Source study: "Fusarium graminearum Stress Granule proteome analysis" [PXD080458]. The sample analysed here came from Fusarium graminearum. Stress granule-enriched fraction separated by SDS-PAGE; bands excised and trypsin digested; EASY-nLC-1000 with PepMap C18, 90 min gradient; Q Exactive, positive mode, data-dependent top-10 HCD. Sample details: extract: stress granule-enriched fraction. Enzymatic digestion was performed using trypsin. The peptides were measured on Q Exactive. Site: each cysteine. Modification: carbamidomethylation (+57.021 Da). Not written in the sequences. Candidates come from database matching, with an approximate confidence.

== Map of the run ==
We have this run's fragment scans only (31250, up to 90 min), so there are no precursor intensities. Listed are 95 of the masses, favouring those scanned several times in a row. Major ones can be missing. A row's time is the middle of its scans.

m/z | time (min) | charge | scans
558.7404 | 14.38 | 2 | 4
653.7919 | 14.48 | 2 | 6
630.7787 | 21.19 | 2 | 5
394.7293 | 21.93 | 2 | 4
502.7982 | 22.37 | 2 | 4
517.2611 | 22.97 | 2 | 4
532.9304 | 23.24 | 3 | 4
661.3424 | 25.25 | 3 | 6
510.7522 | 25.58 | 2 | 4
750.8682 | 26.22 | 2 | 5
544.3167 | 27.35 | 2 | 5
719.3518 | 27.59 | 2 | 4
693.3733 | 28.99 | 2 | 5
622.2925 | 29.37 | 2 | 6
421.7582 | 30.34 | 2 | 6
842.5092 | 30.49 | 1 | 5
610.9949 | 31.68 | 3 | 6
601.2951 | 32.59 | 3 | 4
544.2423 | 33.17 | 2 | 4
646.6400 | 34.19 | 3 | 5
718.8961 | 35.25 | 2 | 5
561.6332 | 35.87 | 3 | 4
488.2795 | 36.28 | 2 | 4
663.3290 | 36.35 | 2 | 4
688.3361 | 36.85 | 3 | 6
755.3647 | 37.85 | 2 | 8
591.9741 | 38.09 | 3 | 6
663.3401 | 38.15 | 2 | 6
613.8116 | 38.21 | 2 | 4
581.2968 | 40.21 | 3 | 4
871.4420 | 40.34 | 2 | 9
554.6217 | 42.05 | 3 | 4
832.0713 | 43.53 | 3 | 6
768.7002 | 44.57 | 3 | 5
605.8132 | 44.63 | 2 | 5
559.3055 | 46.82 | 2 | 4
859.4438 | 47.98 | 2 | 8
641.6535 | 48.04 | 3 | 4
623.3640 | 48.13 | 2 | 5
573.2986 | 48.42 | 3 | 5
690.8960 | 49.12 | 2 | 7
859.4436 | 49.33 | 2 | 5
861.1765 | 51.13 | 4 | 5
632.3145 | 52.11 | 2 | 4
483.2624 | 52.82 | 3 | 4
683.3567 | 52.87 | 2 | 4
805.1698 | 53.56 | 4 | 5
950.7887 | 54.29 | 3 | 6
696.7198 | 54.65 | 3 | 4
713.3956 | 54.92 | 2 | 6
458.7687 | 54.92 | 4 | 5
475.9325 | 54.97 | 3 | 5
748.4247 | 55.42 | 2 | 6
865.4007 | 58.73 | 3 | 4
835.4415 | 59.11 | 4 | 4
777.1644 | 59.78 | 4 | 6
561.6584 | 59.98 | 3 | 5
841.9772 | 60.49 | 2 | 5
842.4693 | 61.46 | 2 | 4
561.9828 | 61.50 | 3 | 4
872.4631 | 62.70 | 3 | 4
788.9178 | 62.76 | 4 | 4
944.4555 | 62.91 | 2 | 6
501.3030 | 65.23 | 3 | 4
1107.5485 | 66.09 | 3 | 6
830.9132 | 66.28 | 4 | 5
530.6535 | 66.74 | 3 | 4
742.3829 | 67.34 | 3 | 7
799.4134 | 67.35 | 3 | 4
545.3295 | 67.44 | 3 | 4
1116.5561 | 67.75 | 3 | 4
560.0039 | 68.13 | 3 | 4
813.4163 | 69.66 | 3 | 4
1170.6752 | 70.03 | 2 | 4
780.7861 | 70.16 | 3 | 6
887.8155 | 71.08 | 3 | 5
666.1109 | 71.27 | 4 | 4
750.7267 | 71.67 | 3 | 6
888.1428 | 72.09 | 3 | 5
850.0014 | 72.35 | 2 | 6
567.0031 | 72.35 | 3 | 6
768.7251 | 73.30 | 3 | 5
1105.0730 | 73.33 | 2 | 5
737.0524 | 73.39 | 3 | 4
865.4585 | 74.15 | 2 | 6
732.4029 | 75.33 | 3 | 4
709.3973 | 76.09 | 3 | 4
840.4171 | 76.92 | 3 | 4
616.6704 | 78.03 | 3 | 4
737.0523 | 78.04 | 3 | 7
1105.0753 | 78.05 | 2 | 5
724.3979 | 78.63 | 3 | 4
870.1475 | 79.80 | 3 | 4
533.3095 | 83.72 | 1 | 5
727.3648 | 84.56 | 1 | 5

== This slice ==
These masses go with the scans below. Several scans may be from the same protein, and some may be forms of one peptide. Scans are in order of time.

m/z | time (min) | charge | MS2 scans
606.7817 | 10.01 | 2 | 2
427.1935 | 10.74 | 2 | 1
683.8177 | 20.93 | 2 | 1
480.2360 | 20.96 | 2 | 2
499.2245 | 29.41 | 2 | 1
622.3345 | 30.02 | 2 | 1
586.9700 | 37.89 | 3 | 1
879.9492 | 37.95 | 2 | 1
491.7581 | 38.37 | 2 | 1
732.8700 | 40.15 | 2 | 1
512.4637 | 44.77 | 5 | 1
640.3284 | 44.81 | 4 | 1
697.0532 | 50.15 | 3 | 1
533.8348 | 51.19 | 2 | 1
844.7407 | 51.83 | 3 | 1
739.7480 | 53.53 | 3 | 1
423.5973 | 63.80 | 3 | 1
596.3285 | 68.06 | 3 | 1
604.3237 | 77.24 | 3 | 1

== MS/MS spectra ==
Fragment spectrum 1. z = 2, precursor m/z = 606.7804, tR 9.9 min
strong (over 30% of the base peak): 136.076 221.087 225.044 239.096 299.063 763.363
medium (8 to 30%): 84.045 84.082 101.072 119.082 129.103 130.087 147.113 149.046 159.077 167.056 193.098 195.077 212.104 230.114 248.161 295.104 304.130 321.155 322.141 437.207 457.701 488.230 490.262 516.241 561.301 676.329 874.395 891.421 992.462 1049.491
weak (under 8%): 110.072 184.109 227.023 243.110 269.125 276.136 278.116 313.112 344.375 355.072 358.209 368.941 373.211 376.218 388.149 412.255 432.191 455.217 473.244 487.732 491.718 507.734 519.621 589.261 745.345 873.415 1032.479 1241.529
Ions assigned: 147.113: y1, 248.161: y2, 376.218: y3, 490.262: y4, 561.301: y5, 676.329: y6, 763.363: y7, 891.421: y8, 992.462: y9, 1049.491: y10, 322.141: b3, 129.103: y1-H2O, 130.087: y1-NH3, 358.209: y3-H2O, 745.345: y7-H2O, 873.415: y8-H2O, 874.395: y8-NH3, 437.207: y8-H2O^2, 487.732: y9-H2O^2, 516.241: y10-H2O^2, 304.130: b3-H2O, 432.191: b4-H2O, 193.098: a2, 159.077: int(GT), 212.104: int(TQ-H2O), 230.114: int(TQ), 243.110: int(NQ), 388.149: int(SDAN), 84.045: immonium Q-NH3, 84.082: immonium K-NH3, 101.072: immonium Q, 136.076: immonium Y
Assignment: YGTQSDANQTK - 0.99

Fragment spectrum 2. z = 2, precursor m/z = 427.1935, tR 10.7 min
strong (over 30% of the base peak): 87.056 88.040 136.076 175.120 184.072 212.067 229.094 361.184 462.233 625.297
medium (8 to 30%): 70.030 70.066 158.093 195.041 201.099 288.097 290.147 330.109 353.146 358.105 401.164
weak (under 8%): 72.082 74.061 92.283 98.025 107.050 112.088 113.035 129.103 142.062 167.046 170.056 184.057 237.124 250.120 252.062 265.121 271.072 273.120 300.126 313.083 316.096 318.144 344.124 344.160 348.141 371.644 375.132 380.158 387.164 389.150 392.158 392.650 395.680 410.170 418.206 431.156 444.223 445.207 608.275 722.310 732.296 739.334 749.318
Ions assigned: 175.120: y1, 290.147: y2, 361.184: y3, 462.233: y4, 625.297: y5, 739.334: y6, 229.094: b2, 392.158: b3, 158.093: y1-NH3, 273.120: y2-NH3, 344.160: y3-NH3, 444.223: y4-H2O, 445.207: y4-NH3, 608.275: y5-NH3, 722.310: y6-NH3, 212.067: b2-NH3, 375.132: b3-NH3, 87.056: a1, 201.099: a2, 237.124: int(YT-CO), 265.121: int(YT), 74.061: immonium T, 88.040: immonium D, 112.088: immonium R-NH3, 136.076: immonium Y
Assignment: NNYTADR - 0.99

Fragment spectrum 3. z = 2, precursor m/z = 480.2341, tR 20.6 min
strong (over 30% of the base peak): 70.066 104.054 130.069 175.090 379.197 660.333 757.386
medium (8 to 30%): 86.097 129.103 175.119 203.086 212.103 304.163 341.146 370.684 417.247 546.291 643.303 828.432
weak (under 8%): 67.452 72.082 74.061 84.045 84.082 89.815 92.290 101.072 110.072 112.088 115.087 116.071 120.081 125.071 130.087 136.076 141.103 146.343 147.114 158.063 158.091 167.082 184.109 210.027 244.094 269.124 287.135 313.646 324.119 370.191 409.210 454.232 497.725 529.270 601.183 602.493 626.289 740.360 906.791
Ions assigned: 175.119: y1, 304.163: y2, 417.247: y3, 546.291: y4, 660.333: y5, 757.386: y6, 379.197: y6^2, 828.432: y7, 203.086: b2, 158.091: y1-NH3, 287.135: y2-NH3, 643.303: y5-NH3, 740.360: y6-NH3, 370.191: y6-H2O^2, 370.684: y6-NH3^2, 175.090: a2, 184.109: int(PN-CO), 212.103: int(PN), 244.094: int(NE), 341.146: int(PNE), 454.232: int(PNEI), 70.066: immonium P, 84.045: immonium E-H2O, 86.097: immonium L/I, 104.054: immonium M, 112.088: immonium R-NH3
Assignment: MAPNEIER - 0.99

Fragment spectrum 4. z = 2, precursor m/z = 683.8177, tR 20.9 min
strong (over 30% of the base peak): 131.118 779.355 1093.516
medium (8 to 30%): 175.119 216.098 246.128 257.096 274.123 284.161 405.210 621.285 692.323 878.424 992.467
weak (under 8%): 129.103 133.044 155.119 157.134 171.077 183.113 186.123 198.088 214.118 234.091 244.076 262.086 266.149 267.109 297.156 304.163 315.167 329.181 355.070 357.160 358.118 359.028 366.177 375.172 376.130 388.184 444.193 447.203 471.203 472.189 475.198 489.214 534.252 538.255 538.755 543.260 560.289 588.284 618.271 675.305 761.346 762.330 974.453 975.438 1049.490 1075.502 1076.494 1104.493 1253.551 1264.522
Ions assigned: 175.119: y1, 304.163: y2, 405.210: y3, 534.252: y4, 621.285: y5, 692.323: y6, 779.355: y7, 878.424: y8, 992.467: y9, 1093.516: y10, 1253.551: y11, 274.123: b2, 375.172: b3, 489.214: b4, 588.284: b5, 388.184: y3-NH3, 761.346: y7-H2O, 762.330: y7-NH3, 974.453: y9-H2O, 975.438: y9-NH3, 1075.502: y10-H2O, 1076.494: y10-NH3, 538.255: y10-H2O^2, 618.271: y11-H2O^2, 357.160: b3-H2O, 471.203: b4-H2O, 472.189: b4-NH3, 246.128: a2, 560.289: a5, 186.123: int(NV-CO), 198.088: int(TN-H2O), 214.118: int(NV), 216.098: int(TN), 234.091: int(CT-CO), 244.076: int(CT-H2O), 262.086: int(CT), 297.156: int(TNV-H2O), 315.167: int(TNV), 358.118: int(CTN-H2O), 376.130: int(CTN), 475.198: int(CTNV), 133.044: immonium C(cam), 538.755: y10-H2O^2 iso1
Assignment: LCTNVSASETER - 0.99

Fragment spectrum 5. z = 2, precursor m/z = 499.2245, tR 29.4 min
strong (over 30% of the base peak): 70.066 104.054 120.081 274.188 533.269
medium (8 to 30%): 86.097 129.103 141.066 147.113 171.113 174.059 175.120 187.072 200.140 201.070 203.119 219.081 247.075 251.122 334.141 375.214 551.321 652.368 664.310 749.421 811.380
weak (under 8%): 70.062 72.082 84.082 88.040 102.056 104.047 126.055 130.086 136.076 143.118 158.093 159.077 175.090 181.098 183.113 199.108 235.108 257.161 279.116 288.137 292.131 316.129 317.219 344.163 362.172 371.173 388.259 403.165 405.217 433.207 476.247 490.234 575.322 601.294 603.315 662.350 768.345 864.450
Ions assigned: 175.120: y1, 274.188: y2, 476.247: y4, 533.269: y5, 664.310: y6, 811.380: y7, 187.072: b2, 334.141: b3, 158.093: y1-NH3, 257.161: y2-NH3, 316.129: b3-H2O, 159.077: a2, 251.122: int(FM-CO), 279.116: int(FM), 72.082: immonium V, 88.040: immonium D, 104.054: immonium M, 120.081: immonium F
Assignment: ADFMGSDVR - 0.99

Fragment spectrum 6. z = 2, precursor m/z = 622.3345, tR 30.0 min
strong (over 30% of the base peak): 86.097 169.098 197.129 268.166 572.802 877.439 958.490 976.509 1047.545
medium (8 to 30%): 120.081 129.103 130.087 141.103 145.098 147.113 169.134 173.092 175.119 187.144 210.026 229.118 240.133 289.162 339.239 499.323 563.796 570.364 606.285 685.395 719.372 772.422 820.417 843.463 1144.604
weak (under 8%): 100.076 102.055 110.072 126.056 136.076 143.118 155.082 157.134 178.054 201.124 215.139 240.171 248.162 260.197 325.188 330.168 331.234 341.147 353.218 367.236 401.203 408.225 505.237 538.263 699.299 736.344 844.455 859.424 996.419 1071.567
Ions assigned: 175.119: y1, 289.162: y2, 505.237: y4, 606.285: y5, 719.372: y6, 820.417: y7, 877.439: y8, 976.509: y9, 1047.545: y10, 1144.604: y11, 572.802: y11^2, 197.129: b2, 268.166: b3, 367.236: b4, 859.424: y8-H2O, 958.490: y9-H2O, 563.796: y11-H2O^2, 169.134: a2, 240.171: a3, 339.239: a4, 141.103: int(PA-CO), 169.098: int(PA), 187.144: int(TL-CO), 215.139: int(TL), 325.188: int(PAVG), 86.097: immonium L/I, 102.055: immonium E
Assignment: VPAVGTLTSENR - 0.99

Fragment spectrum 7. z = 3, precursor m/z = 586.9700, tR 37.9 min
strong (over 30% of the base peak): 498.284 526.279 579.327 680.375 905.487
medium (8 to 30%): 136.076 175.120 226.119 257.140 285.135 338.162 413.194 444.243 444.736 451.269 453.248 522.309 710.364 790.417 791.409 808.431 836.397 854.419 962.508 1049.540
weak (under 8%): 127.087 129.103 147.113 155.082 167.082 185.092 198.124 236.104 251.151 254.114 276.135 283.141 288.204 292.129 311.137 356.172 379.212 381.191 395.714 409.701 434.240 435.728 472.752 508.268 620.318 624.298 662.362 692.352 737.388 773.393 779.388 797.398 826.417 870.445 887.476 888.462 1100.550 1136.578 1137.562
Ions assigned: 175.120: y1, 288.204: y2, 451.269: y3, 522.309: y4, 579.327: y5, 680.375: y6, 808.431: y7, 905.487: y8, 453.248: y8^2, 962.508: y9, 1049.540: y10, 1136.578: y11, 285.135: b2, 356.172: b3, 413.194: b4, 526.279: b5, 710.364: b7, 797.398: b8, 854.419: b9, 434.240: y3-NH3, 662.362: y6-H2O, 790.417: y7-H2O, 791.409: y7-NH3, 395.714: y7-H2O^2, 887.476: y8-H2O, 888.462: y8-NH3, 444.243: y8-H2O^2, 444.736: y8-NH3^2, 472.752: y9-H2O^2, 338.162: b3-H2O, 508.268: b5-H2O, 692.352: b7-H2O, 779.388: b8-H2O, 257.140: a2, 498.284: a5, 127.087: int(GP-CO), 155.082: int(GP), 167.082: int(PS-H2O), 185.092: int(PS), 198.124: int(PQ-CO), 226.119: int(PQ), 276.135: int(FAG), 283.141: int(GPQ), 292.129: int(GAY), 136.076: immonium Y
Assignment: HFAGLPSSGPQTGAYLR - 0.99

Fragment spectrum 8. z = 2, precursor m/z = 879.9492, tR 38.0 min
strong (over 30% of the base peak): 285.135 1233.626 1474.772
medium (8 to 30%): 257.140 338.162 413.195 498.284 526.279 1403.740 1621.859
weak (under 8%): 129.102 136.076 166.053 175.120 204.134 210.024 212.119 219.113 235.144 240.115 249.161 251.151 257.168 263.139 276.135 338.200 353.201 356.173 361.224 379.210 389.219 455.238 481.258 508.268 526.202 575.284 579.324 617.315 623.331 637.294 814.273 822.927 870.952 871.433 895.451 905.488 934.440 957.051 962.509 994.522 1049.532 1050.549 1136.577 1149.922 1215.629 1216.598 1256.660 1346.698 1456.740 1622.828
Same neutral mass as scan 7, at another charge and at about the same time. Recurring here: that scan's b4, b5, y1, y5, y8, y9, y10 and y11.
Ions assigned: 175.120: y1, 579.324: y5, 905.488: y8, 962.509: y9, 1049.532: y10, 1136.577: y11, 1233.626: y12, 617.315: y12^2, 1346.698: y13, 1403.740: y14, 1474.772: y15, 285.135: b2, 356.173: b3, 413.195: b4, 526.279: b5, 623.331: b6, 1216.598: y12-NH3, 338.162: b3-H2O, 508.268: b5-H2O, 257.140: a2, 498.284: a5, 870.952: p-H2O^2, 871.433: p-NH3^2, 219.113: int(FA), 276.135: int(FAG), 389.219: int(FAGL), 136.076: immonium Y
Assignment: HFAGLPSSGPQTGAYLR - 0.99

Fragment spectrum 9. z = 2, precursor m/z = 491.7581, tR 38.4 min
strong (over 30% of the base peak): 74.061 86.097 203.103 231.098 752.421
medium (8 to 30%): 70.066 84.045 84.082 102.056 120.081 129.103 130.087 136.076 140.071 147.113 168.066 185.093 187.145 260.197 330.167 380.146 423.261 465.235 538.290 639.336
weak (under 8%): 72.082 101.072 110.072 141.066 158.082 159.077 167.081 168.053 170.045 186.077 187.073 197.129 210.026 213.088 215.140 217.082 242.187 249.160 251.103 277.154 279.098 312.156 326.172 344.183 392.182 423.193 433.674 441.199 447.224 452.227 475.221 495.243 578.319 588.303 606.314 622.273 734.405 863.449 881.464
Ions assigned: 147.113: y1, 260.197: y2, 423.261: y3, 538.290: y4, 639.336: y5, 752.421: y6, 881.464: y7, 231.098: b2, 344.183: b3, 129.103: y1-H2O, 130.087: y1-NH3, 242.187: y2-H2O, 734.405: y6-H2O, 863.449: y7-H2O, 213.088: b2-H2O, 326.172: b3-H2O, 74.061: a1, 203.103: a2, 187.145: int(LT-CO), 197.129: int(LT-H2O), 215.140: int(LT), 217.082: int(TD), 249.160: int(YI-CO), 251.103: int(DY-CO), 277.154: int(YI), 279.098: int(DY), 312.156: int(LTD-H2O), 330.167: int(LTD), 380.146: int(TDY), 392.182: int(DYI), 84.045: immonium E-H2O, 84.082: immonium K-NH3, 86.097: immonium L/I, 102.056: immonium E, 136.076: immonium Y
Assignment: TELTDYIK - 0.99

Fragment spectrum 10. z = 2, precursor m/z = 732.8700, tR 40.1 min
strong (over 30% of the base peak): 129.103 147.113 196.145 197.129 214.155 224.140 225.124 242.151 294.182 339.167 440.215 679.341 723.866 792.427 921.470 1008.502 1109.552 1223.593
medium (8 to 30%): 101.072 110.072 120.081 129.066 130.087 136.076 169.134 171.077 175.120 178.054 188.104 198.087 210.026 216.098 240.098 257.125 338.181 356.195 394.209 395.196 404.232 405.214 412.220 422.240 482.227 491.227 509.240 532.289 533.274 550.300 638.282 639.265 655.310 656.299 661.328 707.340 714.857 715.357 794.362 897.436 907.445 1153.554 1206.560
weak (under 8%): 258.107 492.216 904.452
Ions assigned: 147.113: y1, 294.182: y2, 422.240: y3, 550.300: y4, 679.341: y5, 792.427: y6, 921.470: y7, 1008.502: y8, 1109.552: y9, 1223.593: y10, 242.151: b2, 356.195: b3, 129.103: y1-H2O, 130.087: y1-NH3, 404.232: y3-H2O, 405.214: y3-NH3, 532.289: y4-H2O, 533.274: y4-NH3, 661.328: y5-H2O, 904.452: y7-NH3, 1206.560: y10-NH3, 224.140: b2-H2O, 225.124: b2-NH3, 338.181: b3-H2O, 339.167: b3-NH3, 440.215: b4-NH3, 655.310: b6-H2O, 897.436: b8-H2O, 1153.554: b10-H2O, 101.072: a1, 214.155: a2, 723.866: p-H2O^2, 188.104: int(NT-CO), 198.087: int(NT-H2O), 216.098: int(NT), 240.098: int(EQ-H2O), 257.125: int(QQ), 258.107: int(EQ), 120.081: immonium F
Assignment: QLNTSELEQQFK - 0.99

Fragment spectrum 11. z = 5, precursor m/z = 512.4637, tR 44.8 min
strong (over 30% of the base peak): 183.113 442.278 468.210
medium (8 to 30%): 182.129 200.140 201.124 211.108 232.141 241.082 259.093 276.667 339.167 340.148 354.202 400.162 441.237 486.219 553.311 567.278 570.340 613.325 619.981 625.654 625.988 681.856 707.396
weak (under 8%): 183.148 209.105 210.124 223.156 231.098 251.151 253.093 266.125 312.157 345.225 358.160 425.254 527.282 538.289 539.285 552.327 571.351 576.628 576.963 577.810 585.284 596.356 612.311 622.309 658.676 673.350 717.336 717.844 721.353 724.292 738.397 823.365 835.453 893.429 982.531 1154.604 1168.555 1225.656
Ions assigned: 232.141: y2, 345.225: y3, 442.278: y4, 570.340: y5, 707.396: y6, 354.202: y6^2, 835.453: y7, 982.531: y8, 527.282: y9^2, 1154.604: y10, 577.810: y10^2, 1225.656: y11, 613.325: y11^2, 681.856: y12^2, 738.397: y13^2, 538.289: y14^3, 576.628: y15^3, 625.654: y16^3, 658.676: y17^3, 486.219: b4, 585.284: b5, 425.254: y4-NH3, 553.311: y5-NH3, 673.350: y12-NH3^2, 210.124: b2-H2O, 211.108: b2-NH3, 339.167: b3-H2O, 340.148: b3-NH3, 468.210: b4-H2O, 567.278: b5-H2O, 200.140: a2, 209.105: int(HA), 223.156: int(HL-CO), 231.098: int(EE-CO), 241.082: int(EE-H2O), 251.151: int(HL), 253.093: int(DH), 259.093: int(EE), 266.125: int(QH), 358.160: int(VEE), 400.162: int(FDH), 576.963: y15^3 iso1, 625.988: y16^3 iso1
Assignment: QVEEVVFDHLHATAFQHQPLGR - 0.99

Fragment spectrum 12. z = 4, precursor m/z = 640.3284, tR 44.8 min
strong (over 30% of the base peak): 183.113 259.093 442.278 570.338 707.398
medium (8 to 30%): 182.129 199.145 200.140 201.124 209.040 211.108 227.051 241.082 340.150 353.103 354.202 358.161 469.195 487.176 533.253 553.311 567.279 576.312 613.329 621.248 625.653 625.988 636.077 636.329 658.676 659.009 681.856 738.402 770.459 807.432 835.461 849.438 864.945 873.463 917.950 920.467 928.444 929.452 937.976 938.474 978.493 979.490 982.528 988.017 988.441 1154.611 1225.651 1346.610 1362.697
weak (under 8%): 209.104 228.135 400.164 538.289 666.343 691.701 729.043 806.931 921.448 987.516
The same neutral mass as scan 11, at another charge and at about the same time. Recurring here: scan 11's y10, y11, y11^2, y12^2, y13^2, y14^3, y16^3 and y17^3.
Ions assigned: 442.278: y4, 570.338: y5, 707.398: y6, 354.202: y6^2, 835.461: y7, 982.528: y8, 1154.611: y10, 1225.651: y11, 613.329: y11^2, 1362.697: y12, 681.856: y12^2, 738.402: y13^2, 806.931: y14^2, 538.289: y14^3, 937.976: y16^2, 625.653: y16^3, 987.516: y17^2, 658.676: y17^3, 691.701: y18^3, 228.135: b2, 553.311: y5-NH3, 211.108: b2-NH3, 340.150: b3-NH3, 469.195: b4-NH3, 567.279: b5-H2O, 666.343: b6-H2O, 928.444: b8-H2O, 533.253: b9-H2O^2, 917.950: b16-NH3^2, 200.140: a2, 636.077: p-NH3^4, 199.145: int(VV), 209.104: int(HA), 241.082: int(EE-H2O), 259.093: int(EE), 358.161: int(VEE), 400.164: int(FDH), 625.988: y16^3 iso1, 636.329: p-NH3^4 iso1, 659.009: y17^3 iso1, 807.432: y14^2 iso1, 929.452: b8-H2O iso1, 938.474: y16^2 iso1, 988.017: y17^2 iso1
Assignment: QVEEVVFDHLHATAFQHQPLGR - 0.99

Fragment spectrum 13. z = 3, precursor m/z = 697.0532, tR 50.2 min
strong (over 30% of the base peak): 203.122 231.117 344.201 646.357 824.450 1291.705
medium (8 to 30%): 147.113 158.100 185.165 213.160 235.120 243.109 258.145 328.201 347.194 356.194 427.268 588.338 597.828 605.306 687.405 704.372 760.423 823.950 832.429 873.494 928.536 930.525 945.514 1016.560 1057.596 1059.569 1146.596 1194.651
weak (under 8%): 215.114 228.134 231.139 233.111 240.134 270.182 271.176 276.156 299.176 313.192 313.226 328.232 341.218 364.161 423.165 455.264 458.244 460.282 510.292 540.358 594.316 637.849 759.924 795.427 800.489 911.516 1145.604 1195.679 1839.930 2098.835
Ions assigned: 147.113: y1, 276.156: y2, 347.194: y3, 460.282: y4, 588.338: y5, 687.405: y6, 800.489: y7, 1057.596: y9, 1194.651: y10, 597.828: y10^2, 1291.705: y11, 646.357: y11^2, 759.924: y14^2, 823.950: y16^2, 231.117: b2, 344.201: b3, 258.145: y2-H2O, 911.516: y8-NH3, 637.849: y11-NH3^2, 203.122: a2, 185.165: int(VL-CO), 213.160: int(VL), 228.134: int(VQ), 235.120: int(PH), 243.109: int(GAGG), 270.182: int(LVG), 341.218: int(QLV), 364.161: int(PHE), 605.306: int(PHEQL), 704.372: int(PHEQLV), 760.423: y14^2 iso1, 824.450: y16^2 iso1
Assignment: MVLVGAGGIPHEQLVQLAEK - 0.99

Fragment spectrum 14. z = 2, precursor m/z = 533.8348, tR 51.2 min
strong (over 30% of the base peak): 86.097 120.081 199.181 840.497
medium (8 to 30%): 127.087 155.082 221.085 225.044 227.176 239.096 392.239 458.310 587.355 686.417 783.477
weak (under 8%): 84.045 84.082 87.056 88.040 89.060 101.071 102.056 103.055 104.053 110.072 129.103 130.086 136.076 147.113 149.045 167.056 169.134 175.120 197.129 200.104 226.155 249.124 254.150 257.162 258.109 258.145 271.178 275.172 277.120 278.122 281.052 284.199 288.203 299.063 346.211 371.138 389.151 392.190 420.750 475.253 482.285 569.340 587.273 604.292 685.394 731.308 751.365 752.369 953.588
Ions assigned: 175.120: y1, 288.203: y2, 458.310: y4, 587.355: y5, 686.417: y6, 783.477: y7, 392.239: y7^2, 840.497: y8, 420.750: y8^2, 953.588: y9, 227.176: b2, 284.199: b3, 271.178: y2-NH3, 569.340: y5-H2O, 199.181: a2, 127.087: int(GP-CO), 155.082: int(GP), 169.134: int(PV-CO), 197.129: int(PV), 254.150: int(GPV), 84.045: immonium E-H2O, 86.097: immonium L/I, 102.056: immonium E
Assignment: LLGPVEGILR - 0.99
Probably co-isolated: QEMLDNIFEEAQK [z=3] - 147.113: y1, 258.109: b2, 275.172: y2, 346.211: y3, 389.151: b3, 475.253: y4, 604.292: y5, 731.308: b6, 751.365: y6

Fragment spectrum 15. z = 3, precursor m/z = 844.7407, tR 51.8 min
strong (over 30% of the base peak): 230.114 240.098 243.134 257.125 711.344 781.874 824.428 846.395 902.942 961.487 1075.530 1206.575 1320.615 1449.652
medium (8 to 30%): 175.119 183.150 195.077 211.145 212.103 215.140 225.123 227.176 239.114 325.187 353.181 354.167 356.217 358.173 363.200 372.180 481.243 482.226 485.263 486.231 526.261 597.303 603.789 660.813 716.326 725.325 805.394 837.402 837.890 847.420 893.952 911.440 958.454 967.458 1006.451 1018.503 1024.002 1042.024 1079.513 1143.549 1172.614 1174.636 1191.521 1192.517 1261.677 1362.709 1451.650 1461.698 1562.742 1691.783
Ions assigned: 175.119: y1, 363.200: y3, 526.261: y4, 597.303: y5, 711.344: y6, 824.428: y7, 961.487: y8, 481.243: y8^2, 1018.503: y9, 1075.530: y10, 1206.575: y11, 603.789: y11^2, 1320.615: y12, 660.813: y12^2, 1449.652: y13, 725.325: y13^2, 1562.742: y14, 781.874: y14^2, 1691.783: y15, 846.395: y15^2, 902.942: y16^2, 967.458: y17^2, 1024.002: y18^2, 230.114: b2, 358.173: b3, 486.231: b4, 911.440: b16^2, 716.326: y13-H2O^2, 837.890: y15-NH3^2, 958.454: y17-H2O^2, 1079.513: y19-NH3^2, 1143.549: y20-NH3^2, 212.103: b2-H2O, 215.140: int(LE-CO), 225.123: int(LE-H2O), 243.134: int(LE), 257.125: int(QQ), 354.167: int(ELE-H2O), 356.217: int(LEL), 372.180: int(ELE), 485.263: int(LELE)
Assignment: TQQQLELEIENMGGHLNAYTSR - 0.99

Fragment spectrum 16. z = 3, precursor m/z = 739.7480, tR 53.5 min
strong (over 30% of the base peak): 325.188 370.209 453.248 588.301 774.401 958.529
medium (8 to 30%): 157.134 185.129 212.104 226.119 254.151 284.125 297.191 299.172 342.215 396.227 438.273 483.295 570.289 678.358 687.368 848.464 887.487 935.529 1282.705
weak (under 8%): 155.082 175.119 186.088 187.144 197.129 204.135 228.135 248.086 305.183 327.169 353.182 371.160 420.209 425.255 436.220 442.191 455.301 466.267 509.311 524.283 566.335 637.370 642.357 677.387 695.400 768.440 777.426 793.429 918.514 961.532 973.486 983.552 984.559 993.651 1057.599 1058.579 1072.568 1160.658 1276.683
Ions assigned: 305.183: y3, 420.209: y4, 588.301: y6, 687.368: y7, 774.401: y8, 887.487: y9, 958.529: y10, 1057.599: y11, 1282.705: y14, 185.129: b2, 299.172: b3, 370.209: b4, 483.295: b5, 935.529: b9, 1160.658: b12, 570.289: y6-H2O, 353.182: b4-NH3, 466.267: b5-NH3, 918.514: b9-NH3, 157.134: a2, 342.215: a4, 455.301: a5, 155.082: int(PG), 186.088: int(NA), 197.129: int(VP), 212.104: int(PN), 226.119: int(QP), 228.135: int(LN), 284.125: int(PAD), 325.188: int(LPN), 371.160: int(PADS), 396.227: int(NALP), 438.273: int(LPNL), 453.248: int(PNLQ), 509.311: int(PGAVAI)
Assignment: ALNALPNLQPGAVAISVPADSAK - 0.99

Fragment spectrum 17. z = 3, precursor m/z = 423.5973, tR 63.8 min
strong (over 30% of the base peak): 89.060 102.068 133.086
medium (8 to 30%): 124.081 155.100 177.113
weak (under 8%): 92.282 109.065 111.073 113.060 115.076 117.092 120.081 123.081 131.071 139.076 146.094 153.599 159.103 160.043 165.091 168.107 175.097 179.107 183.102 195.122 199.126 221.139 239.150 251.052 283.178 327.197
Ions assigned: -
Assignment: no peptide assigned

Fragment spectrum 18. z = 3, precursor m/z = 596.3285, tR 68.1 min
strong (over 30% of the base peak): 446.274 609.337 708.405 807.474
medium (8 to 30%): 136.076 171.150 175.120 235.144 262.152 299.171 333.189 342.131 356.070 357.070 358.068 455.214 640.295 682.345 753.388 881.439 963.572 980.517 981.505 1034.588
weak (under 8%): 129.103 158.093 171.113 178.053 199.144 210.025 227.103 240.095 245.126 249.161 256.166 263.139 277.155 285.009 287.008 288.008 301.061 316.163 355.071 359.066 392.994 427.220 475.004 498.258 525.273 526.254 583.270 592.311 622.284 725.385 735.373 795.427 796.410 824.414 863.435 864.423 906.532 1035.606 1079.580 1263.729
Ions assigned: 175.120: y1, 262.152: y2, 333.189: y3, 446.274: y4, 609.337: y5, 708.405: y6, 807.474: y7, 906.532: y8, 963.572: y9, 171.113: b2, 299.171: b3, 525.273: b5, 640.295: b6, 753.388: b7, 824.414: b8, 881.439: b9, 980.517: b10, 1079.580: b11, 158.093: y1-NH3, 245.126: y2-NH3, 316.163: y3-NH3, 592.311: y5-NH3, 622.284: b6-H2O, 735.373: b7-H2O, 863.435: b9-H2O, 864.423: b9-NH3, 725.385: a7, 171.150: int(VV-CO), 199.144: int(VV), 227.103: int(PE), 235.144: int(VY-CO), 249.161: int(YL-CO), 256.166: int(GVV), 263.139: int(VY), 277.155: int(YL), 342.131: int(PED), 455.214: int(PEDI), 526.254: int(PEDIA), 583.270: int(PEDIAG), 136.076: immonium Y
Assignment: LGQPEDIAGVVVYLASR - 0.99

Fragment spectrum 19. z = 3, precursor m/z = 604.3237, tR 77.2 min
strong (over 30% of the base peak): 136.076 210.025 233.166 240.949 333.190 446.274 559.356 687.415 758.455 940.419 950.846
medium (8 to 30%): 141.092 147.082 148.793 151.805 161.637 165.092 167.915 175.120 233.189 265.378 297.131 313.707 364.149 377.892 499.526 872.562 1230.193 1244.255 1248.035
Ions assigned: 175.120: y1, 333.190: y3, 446.274: y4, 559.356: y5, 687.415: y6, 758.455: y7, 940.419: b8, 233.166: a2, 364.149: int(AEY), 136.076: immonium Y
Assignment: IFNAAEYMLAQIISAR - 0.90

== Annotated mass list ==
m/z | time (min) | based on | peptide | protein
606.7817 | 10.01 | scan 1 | YGTQSDANQTK | Uncharacterized protein (A0A4E9DSB8)
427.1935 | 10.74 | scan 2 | NNYTADR | mitochondrial processing peptidase (A0A2H3HA38)
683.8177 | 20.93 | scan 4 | LCTNVSASETER | mitochondrial processing peptidase (A0A2H3HA38)
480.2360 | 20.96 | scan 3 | MAPNEIER | mitochondrial processing peptidase (A0A2H3HA38)
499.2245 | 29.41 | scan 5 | ADFMGSDVR | mitochondrial processing peptidase (A0A2H3HA38)
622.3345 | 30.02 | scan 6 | VPAVGTLTSENR | Carnitine O-acetyltransferase, mitochondrial (A0A2H3H8D7)
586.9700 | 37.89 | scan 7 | HFAGLPSSGPQTGAYLR | mitochondrial processing peptidase (A0A2H3HA38)
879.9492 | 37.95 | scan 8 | HFAGLPSSGPQTGAYLR | mitochondrial processing peptidase (A0A2H3HA38)
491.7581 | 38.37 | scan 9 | TELTDYIK | mitochondrial processing peptidase (A0A2H3HA38)
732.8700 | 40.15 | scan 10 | QLNTSELEQQFK | Carnitine O-acetyltransferase, mitochondrial (A0A2H3H8D7)
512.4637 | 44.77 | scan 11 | QVEEVVFDHLHATAFQHQPLGR | mitochondrial processing peptidase (A0A2H3HA38)
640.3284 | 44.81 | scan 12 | QVEEVVFDHLHATAFQHQPLGR | mitochondrial processing peptidase (A0A2H3HA38)
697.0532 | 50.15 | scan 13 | MVLVGAGGIPHEQLVQLAEK | mitochondrial processing peptidase (A0A2H3HA38)
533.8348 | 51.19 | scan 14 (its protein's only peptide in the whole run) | LLGPVEGILR | cAMP-dependent protein kinase regulatory subunit (A0A2H3H2Z4) (rests on one peptide)
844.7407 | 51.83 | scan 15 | TQQQLELEIENMGGHLNAYTSR | mitochondrial processing peptidase (A0A2H3HA38)
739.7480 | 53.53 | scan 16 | ALNALPNLQPGAVAISVPADSAK | DUF6590 domain-containing protein (A0A4E9EBF8)
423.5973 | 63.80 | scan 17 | unlabelled | -
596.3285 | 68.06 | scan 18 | LGQPEDIAGVVVYLASR | DUF6590 domain-containing protein (A0A4E9EBF8)
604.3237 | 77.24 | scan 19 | IFNAAEYMLAQIISAR | Uncharacterized protein (A0A4E9DSB8)

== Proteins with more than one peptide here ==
- Scans 1 and 19: 2 peptides of Uncharacterized protein (FUG_LOCUS133242, A0A4E9DSB8, Gibberella zeae). These scans cover residues 162-172 and 196-211 of its 837 residues.
- Scans 2, 3, 4, 5, 7, 8, 9, 11, 12, 13 and 15: 9 peptides of mitochondrial processing peptidase (FUG_LOCUS258044, A0A2H3HA38, Gibberella zeae). These scans cover residues 97-118, 170-191, 206-257, 262-270, 374-385 and 419-426 of its 474 residues.
- Scans 6 and 10: 2 peptides of Carnitine O-acetyltransferase, mitochondrial (FUG_LOCUS511959, A0A2H3H8D7, Gibberella zeae). These scans cover residues 244-255 and 264-275 of its 637 residues.
- Scans 16 and 18: 2 peptides of DUF6590 domain-containing protein (FUG_LOCUS331742, A0A4E9EBF8, Gibberella zeae). These scans cover residues 501-523 and 680-696 of its 727 residues.